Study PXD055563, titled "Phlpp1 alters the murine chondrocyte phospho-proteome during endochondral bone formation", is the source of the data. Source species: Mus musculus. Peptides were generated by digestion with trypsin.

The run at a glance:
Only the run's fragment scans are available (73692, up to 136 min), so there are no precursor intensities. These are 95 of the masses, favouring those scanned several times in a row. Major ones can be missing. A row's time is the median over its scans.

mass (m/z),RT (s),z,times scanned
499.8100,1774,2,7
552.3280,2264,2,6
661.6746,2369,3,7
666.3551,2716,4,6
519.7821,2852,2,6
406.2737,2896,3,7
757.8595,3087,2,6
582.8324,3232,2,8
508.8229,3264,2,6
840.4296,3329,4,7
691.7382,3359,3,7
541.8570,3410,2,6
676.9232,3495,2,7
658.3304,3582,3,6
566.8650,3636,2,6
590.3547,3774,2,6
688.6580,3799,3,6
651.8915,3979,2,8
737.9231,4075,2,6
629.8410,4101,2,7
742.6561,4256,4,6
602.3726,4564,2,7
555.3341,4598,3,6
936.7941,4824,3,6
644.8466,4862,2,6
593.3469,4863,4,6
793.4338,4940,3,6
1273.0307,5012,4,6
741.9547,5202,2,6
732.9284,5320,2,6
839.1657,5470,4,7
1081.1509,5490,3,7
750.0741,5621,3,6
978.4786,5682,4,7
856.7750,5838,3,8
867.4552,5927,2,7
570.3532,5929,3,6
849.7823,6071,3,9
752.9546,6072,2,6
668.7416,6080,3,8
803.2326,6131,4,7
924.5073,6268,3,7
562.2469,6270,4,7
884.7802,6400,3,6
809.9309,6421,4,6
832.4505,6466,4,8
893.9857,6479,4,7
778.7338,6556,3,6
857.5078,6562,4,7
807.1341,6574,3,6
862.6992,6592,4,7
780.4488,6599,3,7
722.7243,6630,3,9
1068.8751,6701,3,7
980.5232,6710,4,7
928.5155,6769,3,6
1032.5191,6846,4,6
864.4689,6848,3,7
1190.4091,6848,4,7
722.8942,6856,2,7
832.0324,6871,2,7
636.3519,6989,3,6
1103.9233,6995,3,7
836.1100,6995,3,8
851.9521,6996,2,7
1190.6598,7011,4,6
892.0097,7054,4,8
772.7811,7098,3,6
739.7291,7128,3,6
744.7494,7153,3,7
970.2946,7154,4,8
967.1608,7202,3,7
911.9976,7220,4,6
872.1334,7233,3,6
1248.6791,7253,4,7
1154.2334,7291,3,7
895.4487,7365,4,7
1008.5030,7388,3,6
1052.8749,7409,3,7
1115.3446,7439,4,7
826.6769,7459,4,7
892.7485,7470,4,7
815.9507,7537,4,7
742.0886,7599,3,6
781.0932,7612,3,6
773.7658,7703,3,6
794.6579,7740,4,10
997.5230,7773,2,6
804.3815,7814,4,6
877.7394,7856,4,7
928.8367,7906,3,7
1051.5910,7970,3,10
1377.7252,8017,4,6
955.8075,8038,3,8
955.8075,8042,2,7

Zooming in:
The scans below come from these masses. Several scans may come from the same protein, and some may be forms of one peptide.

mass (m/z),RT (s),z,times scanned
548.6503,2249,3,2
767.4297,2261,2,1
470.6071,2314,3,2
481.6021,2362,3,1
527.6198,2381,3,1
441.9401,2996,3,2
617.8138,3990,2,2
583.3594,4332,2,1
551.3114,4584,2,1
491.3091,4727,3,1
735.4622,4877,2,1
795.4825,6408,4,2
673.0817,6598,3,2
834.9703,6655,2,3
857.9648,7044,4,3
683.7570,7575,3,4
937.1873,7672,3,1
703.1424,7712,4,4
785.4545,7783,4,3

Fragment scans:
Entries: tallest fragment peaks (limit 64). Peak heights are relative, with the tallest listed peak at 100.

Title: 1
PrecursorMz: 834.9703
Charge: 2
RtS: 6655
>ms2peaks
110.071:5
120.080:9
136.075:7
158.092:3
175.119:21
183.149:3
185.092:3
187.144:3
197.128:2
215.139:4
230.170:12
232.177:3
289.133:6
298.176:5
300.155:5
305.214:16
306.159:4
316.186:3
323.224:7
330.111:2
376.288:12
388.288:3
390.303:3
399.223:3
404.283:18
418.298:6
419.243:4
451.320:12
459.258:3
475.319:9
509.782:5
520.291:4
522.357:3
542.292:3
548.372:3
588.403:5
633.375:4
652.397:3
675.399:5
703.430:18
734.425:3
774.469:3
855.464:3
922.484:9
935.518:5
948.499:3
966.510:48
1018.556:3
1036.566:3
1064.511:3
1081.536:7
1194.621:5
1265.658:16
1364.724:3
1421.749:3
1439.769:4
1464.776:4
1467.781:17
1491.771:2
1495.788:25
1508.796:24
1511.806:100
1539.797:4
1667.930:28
Assigned peaks: 175.119: y(1), 306.159: y(2), 419.243: y(3), 520.291: y(4), 633.375: y(5), 734.425: y(6), 966.510: y(8), 1081.536: y(9), 1194.621: y(10), 1265.658: y(11), 404.283: b(1), 475.319: b(2), 588.403: b(3), 703.430: b(4), 935.518: b(6), 1036.566: b(7), 158.092: y(1)-NH3, 289.133: y(2)-NH3, 948.499: y(8)-H2O, 1064.511: y(9)-NH3, 1018.556: b(7)-H2O, 376.288: a(1), 298.176: int(TTL-H2O), 300.155: int(ALD), 316.186: int(TTL), 305.214: intact tag
Assignment: [TMTpro]-VALDMTTLTIMR (99%)
Source protein: 26S proteasome regulatory subunit 10B (Psmc6, P62334)

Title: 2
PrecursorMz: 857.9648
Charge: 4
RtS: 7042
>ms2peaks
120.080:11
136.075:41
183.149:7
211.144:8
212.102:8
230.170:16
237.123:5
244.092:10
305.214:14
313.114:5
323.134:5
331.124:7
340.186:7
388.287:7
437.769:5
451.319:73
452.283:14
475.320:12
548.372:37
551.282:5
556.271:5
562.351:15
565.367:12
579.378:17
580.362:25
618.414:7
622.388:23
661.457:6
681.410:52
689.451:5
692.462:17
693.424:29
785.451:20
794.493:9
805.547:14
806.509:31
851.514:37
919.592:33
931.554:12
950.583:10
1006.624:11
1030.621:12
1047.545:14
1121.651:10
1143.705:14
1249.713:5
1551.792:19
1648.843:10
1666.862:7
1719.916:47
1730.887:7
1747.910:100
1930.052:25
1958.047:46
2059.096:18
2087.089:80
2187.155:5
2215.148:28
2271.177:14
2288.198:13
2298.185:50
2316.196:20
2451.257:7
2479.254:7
Assigned peaks: 451.319: y(1), 580.362: y(2), 681.410: y(3), 794.493: y(4), 851.514: y(5), 950.583: y(6), 475.320: b(2), 622.388: b(3), 785.451: b(4), 1047.545: b(6), 1551.792: b(10), 1648.843: b(11), 1747.910: b(12), 1958.047: b(14), 2087.089: b(15), 2215.148: b(16), 2316.196: b(17), 2479.254: b(18), 562.351: y(2)-H2O, 1730.887: b(12)-NH3, 2298.185: b(17)-H2O, 1719.916: a(12), 1930.052: a(14), 2059.096: a(15), 2187.155: a(16), 2288.198: a(17), 2451.257: a(18), 183.149: int(PL-CO), 211.144: int(PL), 340.186: int(PLE), 120.080: imm(F), 136.075: imm(Y), 305.214: intact tag
Assignment: [TMTpro]-GLFYFDNSFRPVPLEQTYVGITEK[TMTpro] (99%)
Source protein: U5 small nuclear ribonucleoprotein 200 kDa helicase (Snrnp200, Q6P4T2)
Further peaks fit a co-eluting peptide: [TMTpro]-FIQLLSDQSDQSVLIQK[TMTpro] [z=3] - 565.367: b(2), 579.378: y(2), 692.462: y(3), 693.424: b(3), 805.547: y(4), 806.509: b(4), 919.592: b(5), 1006.624: b(6), 1121.651: b(7), 1249.713: b(8), 1666.862: b(12)

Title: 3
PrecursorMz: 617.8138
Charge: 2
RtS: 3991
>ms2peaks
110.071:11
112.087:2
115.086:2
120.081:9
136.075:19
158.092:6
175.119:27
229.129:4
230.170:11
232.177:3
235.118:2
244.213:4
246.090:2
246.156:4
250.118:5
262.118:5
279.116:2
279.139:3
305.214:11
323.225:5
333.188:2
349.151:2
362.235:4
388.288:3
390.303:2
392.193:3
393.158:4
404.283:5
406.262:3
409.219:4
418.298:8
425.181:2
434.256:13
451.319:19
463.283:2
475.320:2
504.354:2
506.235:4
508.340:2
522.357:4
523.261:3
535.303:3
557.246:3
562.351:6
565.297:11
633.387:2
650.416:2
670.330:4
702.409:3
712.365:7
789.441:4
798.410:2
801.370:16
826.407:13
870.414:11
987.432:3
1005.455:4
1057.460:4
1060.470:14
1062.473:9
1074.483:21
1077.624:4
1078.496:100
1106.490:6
Assigned peaks: 175.119: y(1), 246.156: y(2), 409.219: y(3), 523.261: y(4), 670.330: y(5), 801.370: y(6), 434.256: b(1), 565.297: b(2), 712.365: b(3), 826.407: b(4), 158.092: y(1)-NH3, 229.129: y(2)-NH3, 392.193: y(3)-NH3, 506.235: y(4)-NH3, 406.262: a(1), 798.410: a(4), 349.151: int(NYA), 393.158: int(MFN), 425.181: int(FNY), 112.087: imm(R-NH3), 120.081: imm(F), 136.075: imm(Y), 305.214: intact tag
Assignment: [TMTpro]-EMFNYAR (99%)
Source protein: 26S proteasome regulatory subunit 10B (Psmc6, P62334)

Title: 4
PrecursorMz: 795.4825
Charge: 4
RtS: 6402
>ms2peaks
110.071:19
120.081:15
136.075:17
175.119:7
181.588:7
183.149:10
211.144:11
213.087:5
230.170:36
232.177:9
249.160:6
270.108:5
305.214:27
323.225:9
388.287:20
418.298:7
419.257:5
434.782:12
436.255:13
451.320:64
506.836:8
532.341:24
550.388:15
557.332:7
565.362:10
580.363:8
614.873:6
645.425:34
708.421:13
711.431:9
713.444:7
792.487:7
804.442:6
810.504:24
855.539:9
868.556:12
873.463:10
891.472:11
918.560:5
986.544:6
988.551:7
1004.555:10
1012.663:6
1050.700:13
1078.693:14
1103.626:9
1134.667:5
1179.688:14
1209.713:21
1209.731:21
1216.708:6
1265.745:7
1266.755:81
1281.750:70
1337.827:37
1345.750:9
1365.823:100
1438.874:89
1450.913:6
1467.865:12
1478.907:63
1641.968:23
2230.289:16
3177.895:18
Assigned peaks: 451.320: y(1), 580.363: y(2), 1012.663: y(3), 506.836: y(3)++, 614.873: y(5)++, 1438.874: y(7), 436.255: b(1), 868.556: b(2), 434.782: b(2)++, 1078.693: b(4), 1209.731: b(5), 1266.755: b(6), 1365.823: b(7), 1478.907: b(8), 1641.968: b(9), 711.431: y(7)-NH3++, 1050.700: a(4), 1337.827: a(7), 1450.913: a(8), 183.149: int(PL-CO), 211.144: int(PL), 136.075: imm(Y), 305.214: intact tag
Assignment: [TMTpro]-MK[TMTpro]PLMGVIYVPLTDK[TMTpro]EK[TMTpro] (99%)
Source protein: Protein-L-isoaspartate(D-aspartate) O-methyltransferase (Pcmt1, P23506)
Further peaks fit a co-eluting peptide: [TMTpro]-GLDVDSLVIEHIQVNK[TMTpro] [z=3] - 565.362: y(2), 792.487: y(4), 804.442: b(5), 891.472: b(6), 1004.555: b(7), 1103.626: b(8), 1216.708: b(9), 1345.750: b(10)

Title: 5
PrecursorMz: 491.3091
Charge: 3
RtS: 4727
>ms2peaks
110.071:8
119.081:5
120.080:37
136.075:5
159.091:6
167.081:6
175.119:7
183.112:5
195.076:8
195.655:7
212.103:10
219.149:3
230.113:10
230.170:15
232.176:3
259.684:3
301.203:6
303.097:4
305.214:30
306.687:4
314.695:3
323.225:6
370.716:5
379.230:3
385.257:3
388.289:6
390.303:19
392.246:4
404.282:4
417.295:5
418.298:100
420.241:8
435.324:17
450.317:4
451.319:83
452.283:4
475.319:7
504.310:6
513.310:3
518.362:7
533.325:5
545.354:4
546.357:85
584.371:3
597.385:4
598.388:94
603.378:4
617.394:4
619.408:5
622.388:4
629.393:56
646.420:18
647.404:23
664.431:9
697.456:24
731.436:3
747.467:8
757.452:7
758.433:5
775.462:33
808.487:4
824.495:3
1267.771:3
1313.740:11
Assigned peaks: 451.319: y(1), 598.388: y(2), 697.456: y(3), 418.298: b(1), 546.357: b(2), 647.404: b(3), 775.462: b(4), 808.487: y(4)-NH3, 629.393: b(3)-H2O, 757.452: b(4)-H2O, 758.433: b(4)-NH3, 390.303: a(1), 518.362: a(2), 619.408: a(3), 747.467: a(4), 212.103: int(QT-H2O), 230.113: int(QT), 120.080: imm(F), 305.214: intact tag
Assignment: [TMTpro]-LQTQVFK[TMTpro] (99%)
Source protein: Small ribosomal subunit protein uS4 (Rps9, Q6ZWN5)

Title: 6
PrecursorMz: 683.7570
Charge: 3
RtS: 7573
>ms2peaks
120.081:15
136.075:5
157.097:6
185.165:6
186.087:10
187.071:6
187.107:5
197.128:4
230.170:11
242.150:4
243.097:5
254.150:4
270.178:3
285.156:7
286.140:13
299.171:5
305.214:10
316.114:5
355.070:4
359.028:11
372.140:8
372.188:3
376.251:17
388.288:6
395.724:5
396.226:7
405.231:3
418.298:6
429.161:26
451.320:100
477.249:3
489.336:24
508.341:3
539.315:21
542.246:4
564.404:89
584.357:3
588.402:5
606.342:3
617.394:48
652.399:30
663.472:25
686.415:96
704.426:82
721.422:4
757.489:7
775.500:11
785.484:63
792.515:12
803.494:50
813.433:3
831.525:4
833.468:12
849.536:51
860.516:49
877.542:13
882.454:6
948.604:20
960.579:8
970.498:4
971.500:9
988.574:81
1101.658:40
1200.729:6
Assigned peaks: 451.320: y(1), 564.404: y(2), 663.472: y(3), 792.515: y(4), 849.536: y(5), 948.604: y(6), 376.251: b(1), 489.336: b(2), 617.394: b(3), 704.426: b(4), 803.494: b(5), 860.516: b(6), 988.574: b(7), 1101.658: b(8), 1200.729: b(9), 831.525: y(5)-H2O, 686.415: b(4)-H2O, 785.484: b(5)-H2O, 775.500: a(5), 960.579: a(7), 157.097: int(VG), 186.087: int(GQ), 187.071: int(GE), 187.107: int(SV), 242.150: int(LQ), 285.156: int(VGQ), 286.140: int(VGE), 299.171: int(GQI), 372.188: int(QSVG), 305.214: intact tag
Assignment: [TMTpro]-ALQSVGQIVGEVLK[TMTpro] (99%)
Source protein: 26S proteasome regulatory subunit 10B (Psmc6, P62334)

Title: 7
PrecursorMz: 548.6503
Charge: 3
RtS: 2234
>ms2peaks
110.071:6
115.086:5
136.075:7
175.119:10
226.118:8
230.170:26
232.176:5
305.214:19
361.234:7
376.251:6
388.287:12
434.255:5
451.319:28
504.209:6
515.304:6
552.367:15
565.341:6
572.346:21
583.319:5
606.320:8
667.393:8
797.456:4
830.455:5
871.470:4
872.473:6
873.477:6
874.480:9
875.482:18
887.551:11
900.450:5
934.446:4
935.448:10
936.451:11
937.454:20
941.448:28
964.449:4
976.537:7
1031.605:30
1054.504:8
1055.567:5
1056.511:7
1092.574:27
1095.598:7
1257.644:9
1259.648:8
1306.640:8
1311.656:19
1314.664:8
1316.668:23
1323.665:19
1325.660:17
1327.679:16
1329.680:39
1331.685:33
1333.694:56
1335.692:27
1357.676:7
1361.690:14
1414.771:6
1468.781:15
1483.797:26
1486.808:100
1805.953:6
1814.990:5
Assigned peaks: 451.319: y(1), 552.367: y(2), 667.393: y(3), 830.455: y(4), 1055.567: y(6), 376.251: b(1), 1092.574: b(7), 572.346: b(3)-NH3, 797.456: b(5)-NH3, 136.075: imm(Y), 305.214: intact tag
Assignment: [TMTpro]-AGRPQYDTK[TMTpro] (90%)
Source protein: U5 small nuclear ribonucleoprotein 200 kDa helicase (Snrnp200, Q6P4T2)

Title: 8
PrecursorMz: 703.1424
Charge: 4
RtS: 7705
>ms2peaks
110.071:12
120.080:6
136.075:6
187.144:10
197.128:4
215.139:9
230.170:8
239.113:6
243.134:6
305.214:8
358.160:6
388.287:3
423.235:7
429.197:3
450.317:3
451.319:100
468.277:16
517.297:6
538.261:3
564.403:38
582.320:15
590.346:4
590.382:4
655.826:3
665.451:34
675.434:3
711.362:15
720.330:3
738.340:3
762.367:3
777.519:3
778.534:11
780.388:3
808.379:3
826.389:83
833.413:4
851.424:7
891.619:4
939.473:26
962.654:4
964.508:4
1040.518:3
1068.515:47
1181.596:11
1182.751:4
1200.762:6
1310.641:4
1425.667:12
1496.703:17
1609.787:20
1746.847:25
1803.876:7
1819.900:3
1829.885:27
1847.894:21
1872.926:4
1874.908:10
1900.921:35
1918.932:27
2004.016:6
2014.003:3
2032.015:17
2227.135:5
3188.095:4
Assigned peaks: 451.319: y(1), 564.403: y(2), 665.451: y(3), 778.534: y(4), 891.619: y(5), 962.654: y(6), 1200.762: y(8), 468.277: b(1), 582.320: b(2), 711.362: b(3), 826.389: b(4), 939.473: b(5), 1068.515: b(6), 1181.596: b(7), 1310.641: b(8), 1425.667: b(9), 1496.703: b(10), 1609.787: b(11), 1746.847: b(12), 1847.894: b(13), 1918.932: b(14), 2032.015: b(15), 1182.751: y(8)-H2O, 808.379: b(4)-H2O, 1829.885: b(13)-H2O, 1900.921: b(14)-H2O, 2014.003: b(15)-H2O, 1040.518: a(6), 1819.900: a(13), 2004.016: a(15), 187.144: int(LT-CO), 197.128: int(LT-H2O), 215.139: int(LT), 239.113: int(HT), 243.134: int(LE), 358.160: int(EDL), 423.235: int(AIHT), 429.197: int(LEDA), 110.071: imm(H), 136.075: imm(Y), 305.214: intact tag
Assignment: [TMTpro]-YNEDLELEDAIHTAILTLK[TMTpro] (99%)
Source protein: Proteasome subunit alpha type-2 (Psma2, P49722)

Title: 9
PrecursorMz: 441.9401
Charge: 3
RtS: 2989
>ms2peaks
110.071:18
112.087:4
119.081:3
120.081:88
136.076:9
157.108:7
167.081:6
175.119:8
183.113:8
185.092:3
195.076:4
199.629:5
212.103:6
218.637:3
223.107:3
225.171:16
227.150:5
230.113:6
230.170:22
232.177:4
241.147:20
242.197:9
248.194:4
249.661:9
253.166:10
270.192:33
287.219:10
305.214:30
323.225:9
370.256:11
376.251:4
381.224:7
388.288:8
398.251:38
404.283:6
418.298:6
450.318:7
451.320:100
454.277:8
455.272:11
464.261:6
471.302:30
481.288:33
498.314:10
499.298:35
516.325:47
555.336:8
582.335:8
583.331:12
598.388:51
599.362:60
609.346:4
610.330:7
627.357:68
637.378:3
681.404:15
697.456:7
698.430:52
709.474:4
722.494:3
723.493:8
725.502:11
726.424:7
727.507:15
Against scan 5, the neutral mass is about 148.11 Da lighter. The peaks in common include that scan's y(1), y(2) and y(3). Shifted by that mass: that scan's b(1) to 270.192 (b(2) here), b(2) to 398.251 (b(3) here), b(3) to 499.298 (b(4) here), b(4) to 627.357 (b(5) here).
Assigned peaks: 451.320: y(1), 598.388: y(2), 697.456: y(3), 270.192: b(2), 398.251: b(3), 199.629: b(3)++, 499.298: b(4), 627.357: b(5), 726.424: b(6), 455.272: y(5)-NH3++, 253.166: b(2)-NH3, 381.224: b(3)-NH3, 481.288: b(4)-H2O, 241.147: b(4)-H2O++, 609.346: b(5)-H2O, 610.330: b(5)-NH3, 242.197: a(2), 370.256: a(3), 471.302: a(4), 599.362: a(5), 698.430: a(6), 212.103: int(QT-H2O), 230.113: int(QT), 112.087: imm(R-NH3), 120.081: imm(F), 305.214: intact tag
Assignment: RLQTQVFK[TMTpro] (99%)
Source protein: Small ribosomal subunit protein uS4 (Rps9, Q6ZWN5)

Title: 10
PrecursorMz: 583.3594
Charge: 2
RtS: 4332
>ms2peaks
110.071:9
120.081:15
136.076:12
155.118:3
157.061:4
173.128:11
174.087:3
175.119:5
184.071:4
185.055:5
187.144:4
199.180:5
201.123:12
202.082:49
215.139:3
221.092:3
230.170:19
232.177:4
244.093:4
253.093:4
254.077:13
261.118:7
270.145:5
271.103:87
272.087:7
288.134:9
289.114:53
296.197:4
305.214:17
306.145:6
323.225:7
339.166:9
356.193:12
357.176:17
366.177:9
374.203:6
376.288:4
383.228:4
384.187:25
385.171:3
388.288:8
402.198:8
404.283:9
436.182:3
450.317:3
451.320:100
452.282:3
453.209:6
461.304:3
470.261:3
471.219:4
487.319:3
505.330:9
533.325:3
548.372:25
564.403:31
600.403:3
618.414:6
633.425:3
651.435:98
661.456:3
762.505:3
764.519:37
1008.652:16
Assigned peaks: 451.320: y(1), 564.403: y(2), 651.435: y(3), 764.519: y(4), 202.082: b(2), 289.114: b(3), 402.198: b(4), 633.425: y(3)-H2O, 184.071: b(2)-H2O, 185.055: b(2)-NH3, 271.103: b(3)-H2O, 272.087: b(3)-NH3, 384.187: b(4)-H2O, 385.171: b(4)-NH3, 174.087: a(2), 261.118: a(3), 374.203: a(4), 173.128: int(SL-CO), 201.123: int(SL), 305.214: intact tag
Assignment: SNSLISIK[TMTpro] (99%)
Source protein: U5 small nuclear ribonucleoprotein 200 kDa helicase (Snrnp200, Q6P4T2)

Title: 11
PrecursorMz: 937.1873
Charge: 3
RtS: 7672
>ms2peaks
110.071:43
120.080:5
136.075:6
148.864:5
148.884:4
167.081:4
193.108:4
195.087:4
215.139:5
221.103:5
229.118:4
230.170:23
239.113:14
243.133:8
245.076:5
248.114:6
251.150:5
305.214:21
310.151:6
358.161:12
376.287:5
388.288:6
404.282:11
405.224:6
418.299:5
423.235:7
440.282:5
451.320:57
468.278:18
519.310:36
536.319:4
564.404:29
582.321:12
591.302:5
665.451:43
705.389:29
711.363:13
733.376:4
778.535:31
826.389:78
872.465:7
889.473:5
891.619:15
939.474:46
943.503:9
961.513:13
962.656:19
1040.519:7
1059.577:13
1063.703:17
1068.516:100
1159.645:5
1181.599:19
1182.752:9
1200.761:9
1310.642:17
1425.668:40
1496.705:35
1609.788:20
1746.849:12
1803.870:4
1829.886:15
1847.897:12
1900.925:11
The same neutral mass as scan 8, in a different charge state. Recurring here: scan 8's b(13), y(1), y(2), y(3), y(4), y(5), y(6) and y(8).
Assigned peaks: 451.320: y(1), 564.404: y(2), 665.451: y(3), 778.535: y(4), 891.619: y(5), 962.656: y(6), 1063.703: y(7), 1200.761: y(8), 468.278: b(1), 582.321: b(2), 711.363: b(3), 826.389: b(4), 939.474: b(5), 1068.516: b(6), 1181.599: b(7), 1310.642: b(8), 1425.668: b(9), 1496.705: b(10), 1609.788: b(11), 1746.849: b(12), 1847.897: b(13), 1182.752: y(8)-H2O, 1829.886: b(13)-H2O, 1900.925: b(14)-H2O, 440.282: a(1), 1040.519: a(6), 215.139: int(LT), 221.103: int(HT-H2O), 229.118: int(DL), 239.113: int(HT), 243.133: int(LE), 245.076: int(ED), 251.150: int(IH), 310.151: int(HTA), 358.161: int(EDL), 423.235: int(AIHT), 110.071: imm(H), 136.075: imm(Y), 305.214: intact tag
Assignment: [TMTpro]-YNEDLELEDAIHTAILTLK[TMTpro] (99%)
Source protein: Proteasome subunit alpha type-2 (Psma2, P49722)

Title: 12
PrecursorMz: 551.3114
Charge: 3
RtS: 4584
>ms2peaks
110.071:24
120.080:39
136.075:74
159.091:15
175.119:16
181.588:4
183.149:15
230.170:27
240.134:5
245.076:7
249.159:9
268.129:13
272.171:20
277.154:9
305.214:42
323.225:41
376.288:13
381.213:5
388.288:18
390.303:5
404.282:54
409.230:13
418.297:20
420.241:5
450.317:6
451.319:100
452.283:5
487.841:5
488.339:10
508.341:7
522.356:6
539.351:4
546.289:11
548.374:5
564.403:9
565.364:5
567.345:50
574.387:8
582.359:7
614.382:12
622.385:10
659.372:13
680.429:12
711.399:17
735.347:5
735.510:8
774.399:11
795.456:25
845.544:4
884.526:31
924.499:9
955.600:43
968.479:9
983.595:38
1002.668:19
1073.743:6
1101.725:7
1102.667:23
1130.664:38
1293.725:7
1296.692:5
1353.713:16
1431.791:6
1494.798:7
Assigned peaks: 451.319: y(1), 614.382: y(2), 404.282: b(1), 567.345: b(2), 680.429: b(3), 795.456: b(4), 924.499: b(5), 711.399: y(3)-NH3, 376.288: a(1), 539.351: a(2), 136.075: imm(Y), 305.214: intact tag
Assignment: [TMTpro]-VYLDENYK[TMTpro] (99%)
Source protein: Inositol polyphosphate-5-phosphatase A (Inpp5a, Q7TNC9)

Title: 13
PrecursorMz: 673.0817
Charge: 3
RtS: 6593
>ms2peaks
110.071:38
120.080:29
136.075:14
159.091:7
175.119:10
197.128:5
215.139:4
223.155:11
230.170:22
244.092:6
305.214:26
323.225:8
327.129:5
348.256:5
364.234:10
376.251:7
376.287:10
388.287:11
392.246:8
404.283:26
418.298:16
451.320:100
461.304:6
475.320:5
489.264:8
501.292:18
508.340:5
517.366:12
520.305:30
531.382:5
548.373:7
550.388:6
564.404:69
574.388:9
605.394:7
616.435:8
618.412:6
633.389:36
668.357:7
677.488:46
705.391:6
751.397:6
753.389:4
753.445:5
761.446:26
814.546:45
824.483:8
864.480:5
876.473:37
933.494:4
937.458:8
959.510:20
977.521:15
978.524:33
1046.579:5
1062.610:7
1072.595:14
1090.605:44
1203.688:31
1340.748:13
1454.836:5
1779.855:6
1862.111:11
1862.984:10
Assigned peaks: 451.320: y(1), 564.404: y(2), 677.488: y(3), 814.546: y(4), 392.246: b(1), 520.305: b(2), 633.389: b(3), 761.446: b(4), 876.473: b(5), 977.521: b(6), 1090.605: b(7), 1203.688: b(8), 1340.748: b(9), 959.510: b(6)-H2O, 1072.595: b(7)-H2O, 605.394: a(3), 1062.610: a(7), 197.128: int(TL-H2O), 215.139: int(TL), 244.092: int(QD), 364.234: int(LIH), 110.071: imm(H), 305.214: intact tag
Assignment: [TMTpro]-SQLQDTLIHLIK[TMTpro] (99%)
Source protein: mRNA-decapping enzyme 1A (Dcp1a, Q91YD3)

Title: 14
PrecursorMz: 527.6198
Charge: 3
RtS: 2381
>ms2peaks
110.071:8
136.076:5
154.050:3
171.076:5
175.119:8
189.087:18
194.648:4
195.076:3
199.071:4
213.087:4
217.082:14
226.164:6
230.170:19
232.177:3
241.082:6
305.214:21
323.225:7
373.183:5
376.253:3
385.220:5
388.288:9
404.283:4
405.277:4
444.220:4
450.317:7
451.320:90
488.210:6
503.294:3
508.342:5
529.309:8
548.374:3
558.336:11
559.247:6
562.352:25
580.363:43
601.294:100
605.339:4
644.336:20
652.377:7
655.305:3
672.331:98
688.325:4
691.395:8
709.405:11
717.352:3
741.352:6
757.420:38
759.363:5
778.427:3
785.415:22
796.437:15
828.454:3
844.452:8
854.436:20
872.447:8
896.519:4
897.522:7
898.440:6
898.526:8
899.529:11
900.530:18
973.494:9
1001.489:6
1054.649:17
Assigned peaks: 451.320: y(1), 226.164: y(1)++, 580.363: y(2), 709.405: y(3), 796.437: y(4), 385.220: b(3), 601.294: b(5), 672.331: b(6), 785.415: b(7), 872.447: b(8), 1001.489: b(9), 562.352: y(2)-H2O, 691.395: y(3)-H2O, 778.427: y(4)-H2O, 655.305: b(6)-NH3, 854.436: b(8)-H2O, 644.336: a(6), 757.420: a(7), 844.452: a(8), 973.494: a(9), 189.087: int(TD-CO), 199.071: int(TD-H2O), 217.082: int(TD), 373.183: int(DRT), 444.220: int(RTDA), 488.210: int(DRTD), 305.214: intact tag
Assignment: IDRTDAISEEK[TMTpro] (99%)
Source protein: Small COPII coat GTPase SAR1A (Sar1a, P36536)

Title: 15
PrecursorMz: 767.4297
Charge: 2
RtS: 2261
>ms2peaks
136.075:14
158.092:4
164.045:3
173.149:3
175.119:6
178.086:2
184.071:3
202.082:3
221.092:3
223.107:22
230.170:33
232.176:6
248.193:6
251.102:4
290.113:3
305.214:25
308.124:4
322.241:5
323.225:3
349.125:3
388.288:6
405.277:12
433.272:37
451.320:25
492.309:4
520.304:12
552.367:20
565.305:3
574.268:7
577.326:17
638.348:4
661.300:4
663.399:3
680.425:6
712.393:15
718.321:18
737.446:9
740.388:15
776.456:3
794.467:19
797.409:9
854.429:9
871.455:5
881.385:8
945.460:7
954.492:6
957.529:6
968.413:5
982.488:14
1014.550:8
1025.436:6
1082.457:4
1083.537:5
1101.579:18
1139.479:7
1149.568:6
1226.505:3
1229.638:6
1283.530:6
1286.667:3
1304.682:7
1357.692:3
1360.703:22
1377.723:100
Assigned peaks: 451.320: y(1), 552.367: y(2), 680.425: y(3), 737.446: y(4), 794.467: y(5), 957.529: y(6), 1014.550: y(7), 1101.579: y(8), 433.272: b(1), 520.304: b(2), 577.326: b(3), 740.388: b(4), 797.409: b(5), 854.429: b(6), 982.488: b(7), 1083.537: b(8), 663.399: y(3)-NH3, 776.456: y(5)-H2O, 405.277: a(1), 492.309: a(2), 712.393: a(4), 954.492: a(7), 290.113: int(SGY-H2O), 308.124: int(SGY), 136.075: imm(Y), 305.214: intact tag
Assignment: [TMTpro]-QSGYGGQTK[TMTpro] (99%)
Source protein: Large ribosomal subunit protein eL42 (Rpl36a, P83882)

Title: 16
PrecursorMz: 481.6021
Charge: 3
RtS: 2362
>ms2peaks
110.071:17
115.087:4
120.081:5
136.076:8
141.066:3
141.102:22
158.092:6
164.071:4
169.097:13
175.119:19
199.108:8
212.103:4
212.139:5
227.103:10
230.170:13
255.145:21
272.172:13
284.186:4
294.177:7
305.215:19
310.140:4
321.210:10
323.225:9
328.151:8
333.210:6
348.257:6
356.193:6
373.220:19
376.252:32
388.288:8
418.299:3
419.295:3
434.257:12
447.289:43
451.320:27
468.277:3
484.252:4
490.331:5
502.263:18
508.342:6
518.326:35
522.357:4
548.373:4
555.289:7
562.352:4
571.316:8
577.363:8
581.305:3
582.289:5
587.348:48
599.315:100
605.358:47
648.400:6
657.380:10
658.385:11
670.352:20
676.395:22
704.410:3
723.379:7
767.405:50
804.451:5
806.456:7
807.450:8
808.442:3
Assigned peaks: 175.119: y(1), 272.172: y(2), 373.220: y(3), 502.263: y(4), 599.315: y(5), 670.352: y(6), 767.405: y(7), 376.252: b(1), 447.289: b(2), 518.326: b(3), 605.358: b(4), 676.395: b(5), 158.092: y(1)-NH3, 255.145: y(2)-NH3, 356.193: y(3)-NH3, 484.252: y(4)-H2O, 581.305: y(5)-H2O, 582.289: y(5)-NH3, 587.348: b(4)-H2O, 658.385: b(5)-H2O, 348.257: a(1), 419.295: a(2), 490.331: a(3), 577.363: a(4), 648.400: a(5), 141.102: int(AP-CO), 169.097: int(AP), 199.108: int(TP), 227.103: int(PE), 310.140: int(PET-H2O), 328.151: int(PET), 305.215: intact tag
Assignment: [TMTpro]-AAASAPAPETPR (99%)
Source protein: Scavenger receptor class F member 2 (Scarf2, P59222)

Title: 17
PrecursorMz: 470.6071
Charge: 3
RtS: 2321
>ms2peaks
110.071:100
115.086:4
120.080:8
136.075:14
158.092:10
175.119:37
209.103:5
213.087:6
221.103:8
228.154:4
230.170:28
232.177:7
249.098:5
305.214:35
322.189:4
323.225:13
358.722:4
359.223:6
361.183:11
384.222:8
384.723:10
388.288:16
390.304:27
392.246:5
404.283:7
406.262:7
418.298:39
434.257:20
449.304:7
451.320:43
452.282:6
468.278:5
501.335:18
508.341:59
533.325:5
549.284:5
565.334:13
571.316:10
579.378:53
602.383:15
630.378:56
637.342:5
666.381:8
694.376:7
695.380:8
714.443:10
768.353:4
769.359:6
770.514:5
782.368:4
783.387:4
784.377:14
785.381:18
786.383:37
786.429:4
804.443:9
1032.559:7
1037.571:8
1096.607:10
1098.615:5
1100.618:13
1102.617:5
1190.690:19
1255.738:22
Assigned peaks: 451.320: y(1), 508.341: y(2), 579.378: y(3), 358.722: y(4)++, 418.298: b(1), 565.334: b(2), 694.376: b(3), 501.335: b(2)-CH4SO, 630.378: b(3)-CH4SO, 390.304: a(1), 666.381: a(3), 110.071: imm(H), 305.214: intact tag
Assignment: [TMTpro]-IM[Oxidation]EHAGK[TMTpro] (99%)
Source protein: U5 small nuclear ribonucleoprotein 200 kDa helicase (Snrnp200, Q6P4T2)

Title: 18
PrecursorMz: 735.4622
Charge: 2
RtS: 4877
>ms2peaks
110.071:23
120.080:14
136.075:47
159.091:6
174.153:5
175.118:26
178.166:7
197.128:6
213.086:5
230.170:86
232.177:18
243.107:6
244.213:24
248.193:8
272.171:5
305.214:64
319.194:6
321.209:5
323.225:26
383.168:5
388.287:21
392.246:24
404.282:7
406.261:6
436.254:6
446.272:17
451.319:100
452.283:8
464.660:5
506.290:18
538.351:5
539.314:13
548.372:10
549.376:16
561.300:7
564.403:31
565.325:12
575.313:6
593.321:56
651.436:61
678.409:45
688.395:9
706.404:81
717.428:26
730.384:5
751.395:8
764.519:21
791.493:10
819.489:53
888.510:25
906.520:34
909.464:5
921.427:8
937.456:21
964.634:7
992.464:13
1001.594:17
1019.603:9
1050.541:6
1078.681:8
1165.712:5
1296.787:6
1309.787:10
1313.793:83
Compared with scan 10, the neutral mass is about 304.21 Da heavier. Shared peaks include that scan's y(1), y(2), y(3) and y(4). Shifted by that mass: scan 10's b(2) to 506.290, b(3) to 593.321, b(4) to 706.404.
Assigned peaks: 451.319: y(1), 564.403: y(2), 651.436: y(3), 764.519: y(4), 964.634: y(6), 1078.681: y(7), 392.246: b(1), 506.290: b(2), 593.321: b(3), 706.404: b(4), 819.489: b(5), 906.520: b(6), 1019.603: b(7), 575.313: b(3)-H2O, 688.395: b(4)-H2O, 888.510: b(6)-H2O, 1001.594: b(7)-H2O, 565.325: a(3), 678.409: a(4), 791.493: a(5), 305.214: intact tag
Assignment: [TMTpro]-SNSLISIK[TMTpro] (99%)
Source protein: U5 small nuclear ribonucleoprotein 200 kDa helicase (Snrnp200, Q6P4T2)
Further peaks fit a co-eluting peptide: [TMTpro]-FSPDGELYASGSEDGTLR [z=3] - 175.118: y(1), 446.272: y(4), 539.314: b(2), 561.300: y(5), 751.395: b(4), 921.427: y(9), 937.456: b(6), 992.464: y(10), 1050.541: b(7)

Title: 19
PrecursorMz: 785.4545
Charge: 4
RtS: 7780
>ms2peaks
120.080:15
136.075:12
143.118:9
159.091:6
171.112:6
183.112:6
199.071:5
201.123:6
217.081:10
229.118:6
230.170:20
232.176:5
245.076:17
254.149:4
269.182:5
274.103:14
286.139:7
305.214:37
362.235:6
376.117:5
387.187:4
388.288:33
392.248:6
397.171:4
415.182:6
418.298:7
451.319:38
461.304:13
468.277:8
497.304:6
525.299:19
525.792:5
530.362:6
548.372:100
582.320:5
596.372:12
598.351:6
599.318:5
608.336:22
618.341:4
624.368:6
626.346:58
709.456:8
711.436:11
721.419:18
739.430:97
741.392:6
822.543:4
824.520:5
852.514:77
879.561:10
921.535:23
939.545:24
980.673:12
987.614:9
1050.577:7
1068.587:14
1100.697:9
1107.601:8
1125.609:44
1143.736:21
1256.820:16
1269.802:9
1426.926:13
Assigned peaks: 451.319: y(1), 548.372: y(2), 980.673: y(3), 1143.736: y(4), 1256.820: y(5), 1426.926: y(7), 362.235: b(1), 525.299: b(2), 626.346: b(3), 739.430: b(4), 852.514: b(5), 939.545: b(6), 1068.587: b(7), 1125.609: b(8), 530.362: y(2)-H2O, 608.336: b(3)-H2O, 721.419: b(4)-H2O, 921.535: b(6)-H2O, 1050.577: b(7)-H2O, 1107.601: b(8)-H2O, 497.304: a(2), 598.351: a(3), 711.436: a(4), 824.520: a(5), 143.118: int(GI-CO), 171.112: int(GI), 183.112: int(LS-H2O), 199.071: int(SE-H2O), 201.123: int(LS), 217.081: int(SE), 229.118: int(ID), 245.076: int(DE), 274.103: int(SEG), 286.139: int(GID), 376.117: int(DEM), 387.187: int(LSEG), 415.182: int(EGID), 596.372: int(YK[TMTpro]), 709.456: int(IYK[TMTpro]), 822.543: int(IIYK[TMTpro]), 136.075: imm(Y), 305.214: intact tag
Assignment: [TMTpro]-GYTLLSEGIDEMVGIIYK[TMTpro]PK[TMTpro] (99%)
Source protein: U5 small nuclear ribonucleoprotein 200 kDa helicase (Snrnp200, Q6P4T2)

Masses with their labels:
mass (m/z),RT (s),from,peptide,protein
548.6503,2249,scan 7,[TMTpro]-AGRPQYDTK[TMTpro],Snrnp200
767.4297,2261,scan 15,[TMTpro]-QSGYGGQTK[TMTpro],Rpl36a
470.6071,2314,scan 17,[TMTpro]-IM[Oxidation]EHAGK[TMTpro],Snrnp200
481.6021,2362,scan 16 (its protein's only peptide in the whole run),[TMTpro]-AAASAPAPETPR,Scarf2 (rests on one peptide)
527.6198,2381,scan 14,IDRTDAISEEK[TMTpro],Sar1a
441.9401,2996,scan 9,RLQTQVFK[TMTpro],Rps9
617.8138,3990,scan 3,[TMTpro]-EMFNYAR,Psmc6
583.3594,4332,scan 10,SNSLISIK[TMTpro],Snrnp200
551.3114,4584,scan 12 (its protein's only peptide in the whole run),[TMTpro]-VYLDENYK[TMTpro],Inpp5a (rests on one peptide)
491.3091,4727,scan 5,[TMTpro]-LQTQVFK[TMTpro],Rps9
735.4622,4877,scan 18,[TMTpro]-SNSLISIK[TMTpro],Snrnp200
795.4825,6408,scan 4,[TMTpro]-MK[TMTpro]PLMGVIYVPLTDK[TMTpro]EK[TMTpro],Pcmt1
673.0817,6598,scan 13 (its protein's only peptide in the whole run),[TMTpro]-SQLQDTLIHLIK[TMTpro],Dcp1a (rests on one peptide)
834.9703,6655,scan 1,[TMTpro]-VALDMTTLTIMR,Psmc6
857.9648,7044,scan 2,[TMTpro]-GLFYFDNSFRPVPLEQTYVGITEK[TMTpro],Snrnp200
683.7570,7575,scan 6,[TMTpro]-ALQSVGQIVGEVLK[TMTpro],Psmc6
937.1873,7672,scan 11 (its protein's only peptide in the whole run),[TMTpro]-YNEDLELEDAIHTAILTLK[TMTpro],Psma2 (rests on one peptide)
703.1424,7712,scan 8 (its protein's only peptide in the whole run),[TMTpro]-YNEDLELEDAIHTAILTLK[TMTpro],Psma2 (rests on one peptide)
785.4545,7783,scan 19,[TMTpro]-GYTLLSEGIDEMVGIIYK[TMTpro]PK[TMTpro],Snrnp200

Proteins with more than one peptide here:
- Scans 1, 3 and 6: 3 peptides of 26S proteasome regulatory subunit 10B (Psmc6, P62334). These scans cover residues 49-62, 98-109 and 217-223 of its 389 residues.
- Scans 2, 7, 10, 17, 18 and 19: 5 peptides of U5 small nuclear ribonucleoprotein 200 kDa helicase (Snrnp200, Q6P4T2). These scans cover residues 86-105, 672-695, 712-718, 856-864 and 2073-2080 of its 2136 residues.
- Scans 5 and 9: 2 peptides of Small ribosomal subunit protein uS4 (Rps9, Q6ZWN5). These scans cover residues 109-116 of its 194 residues.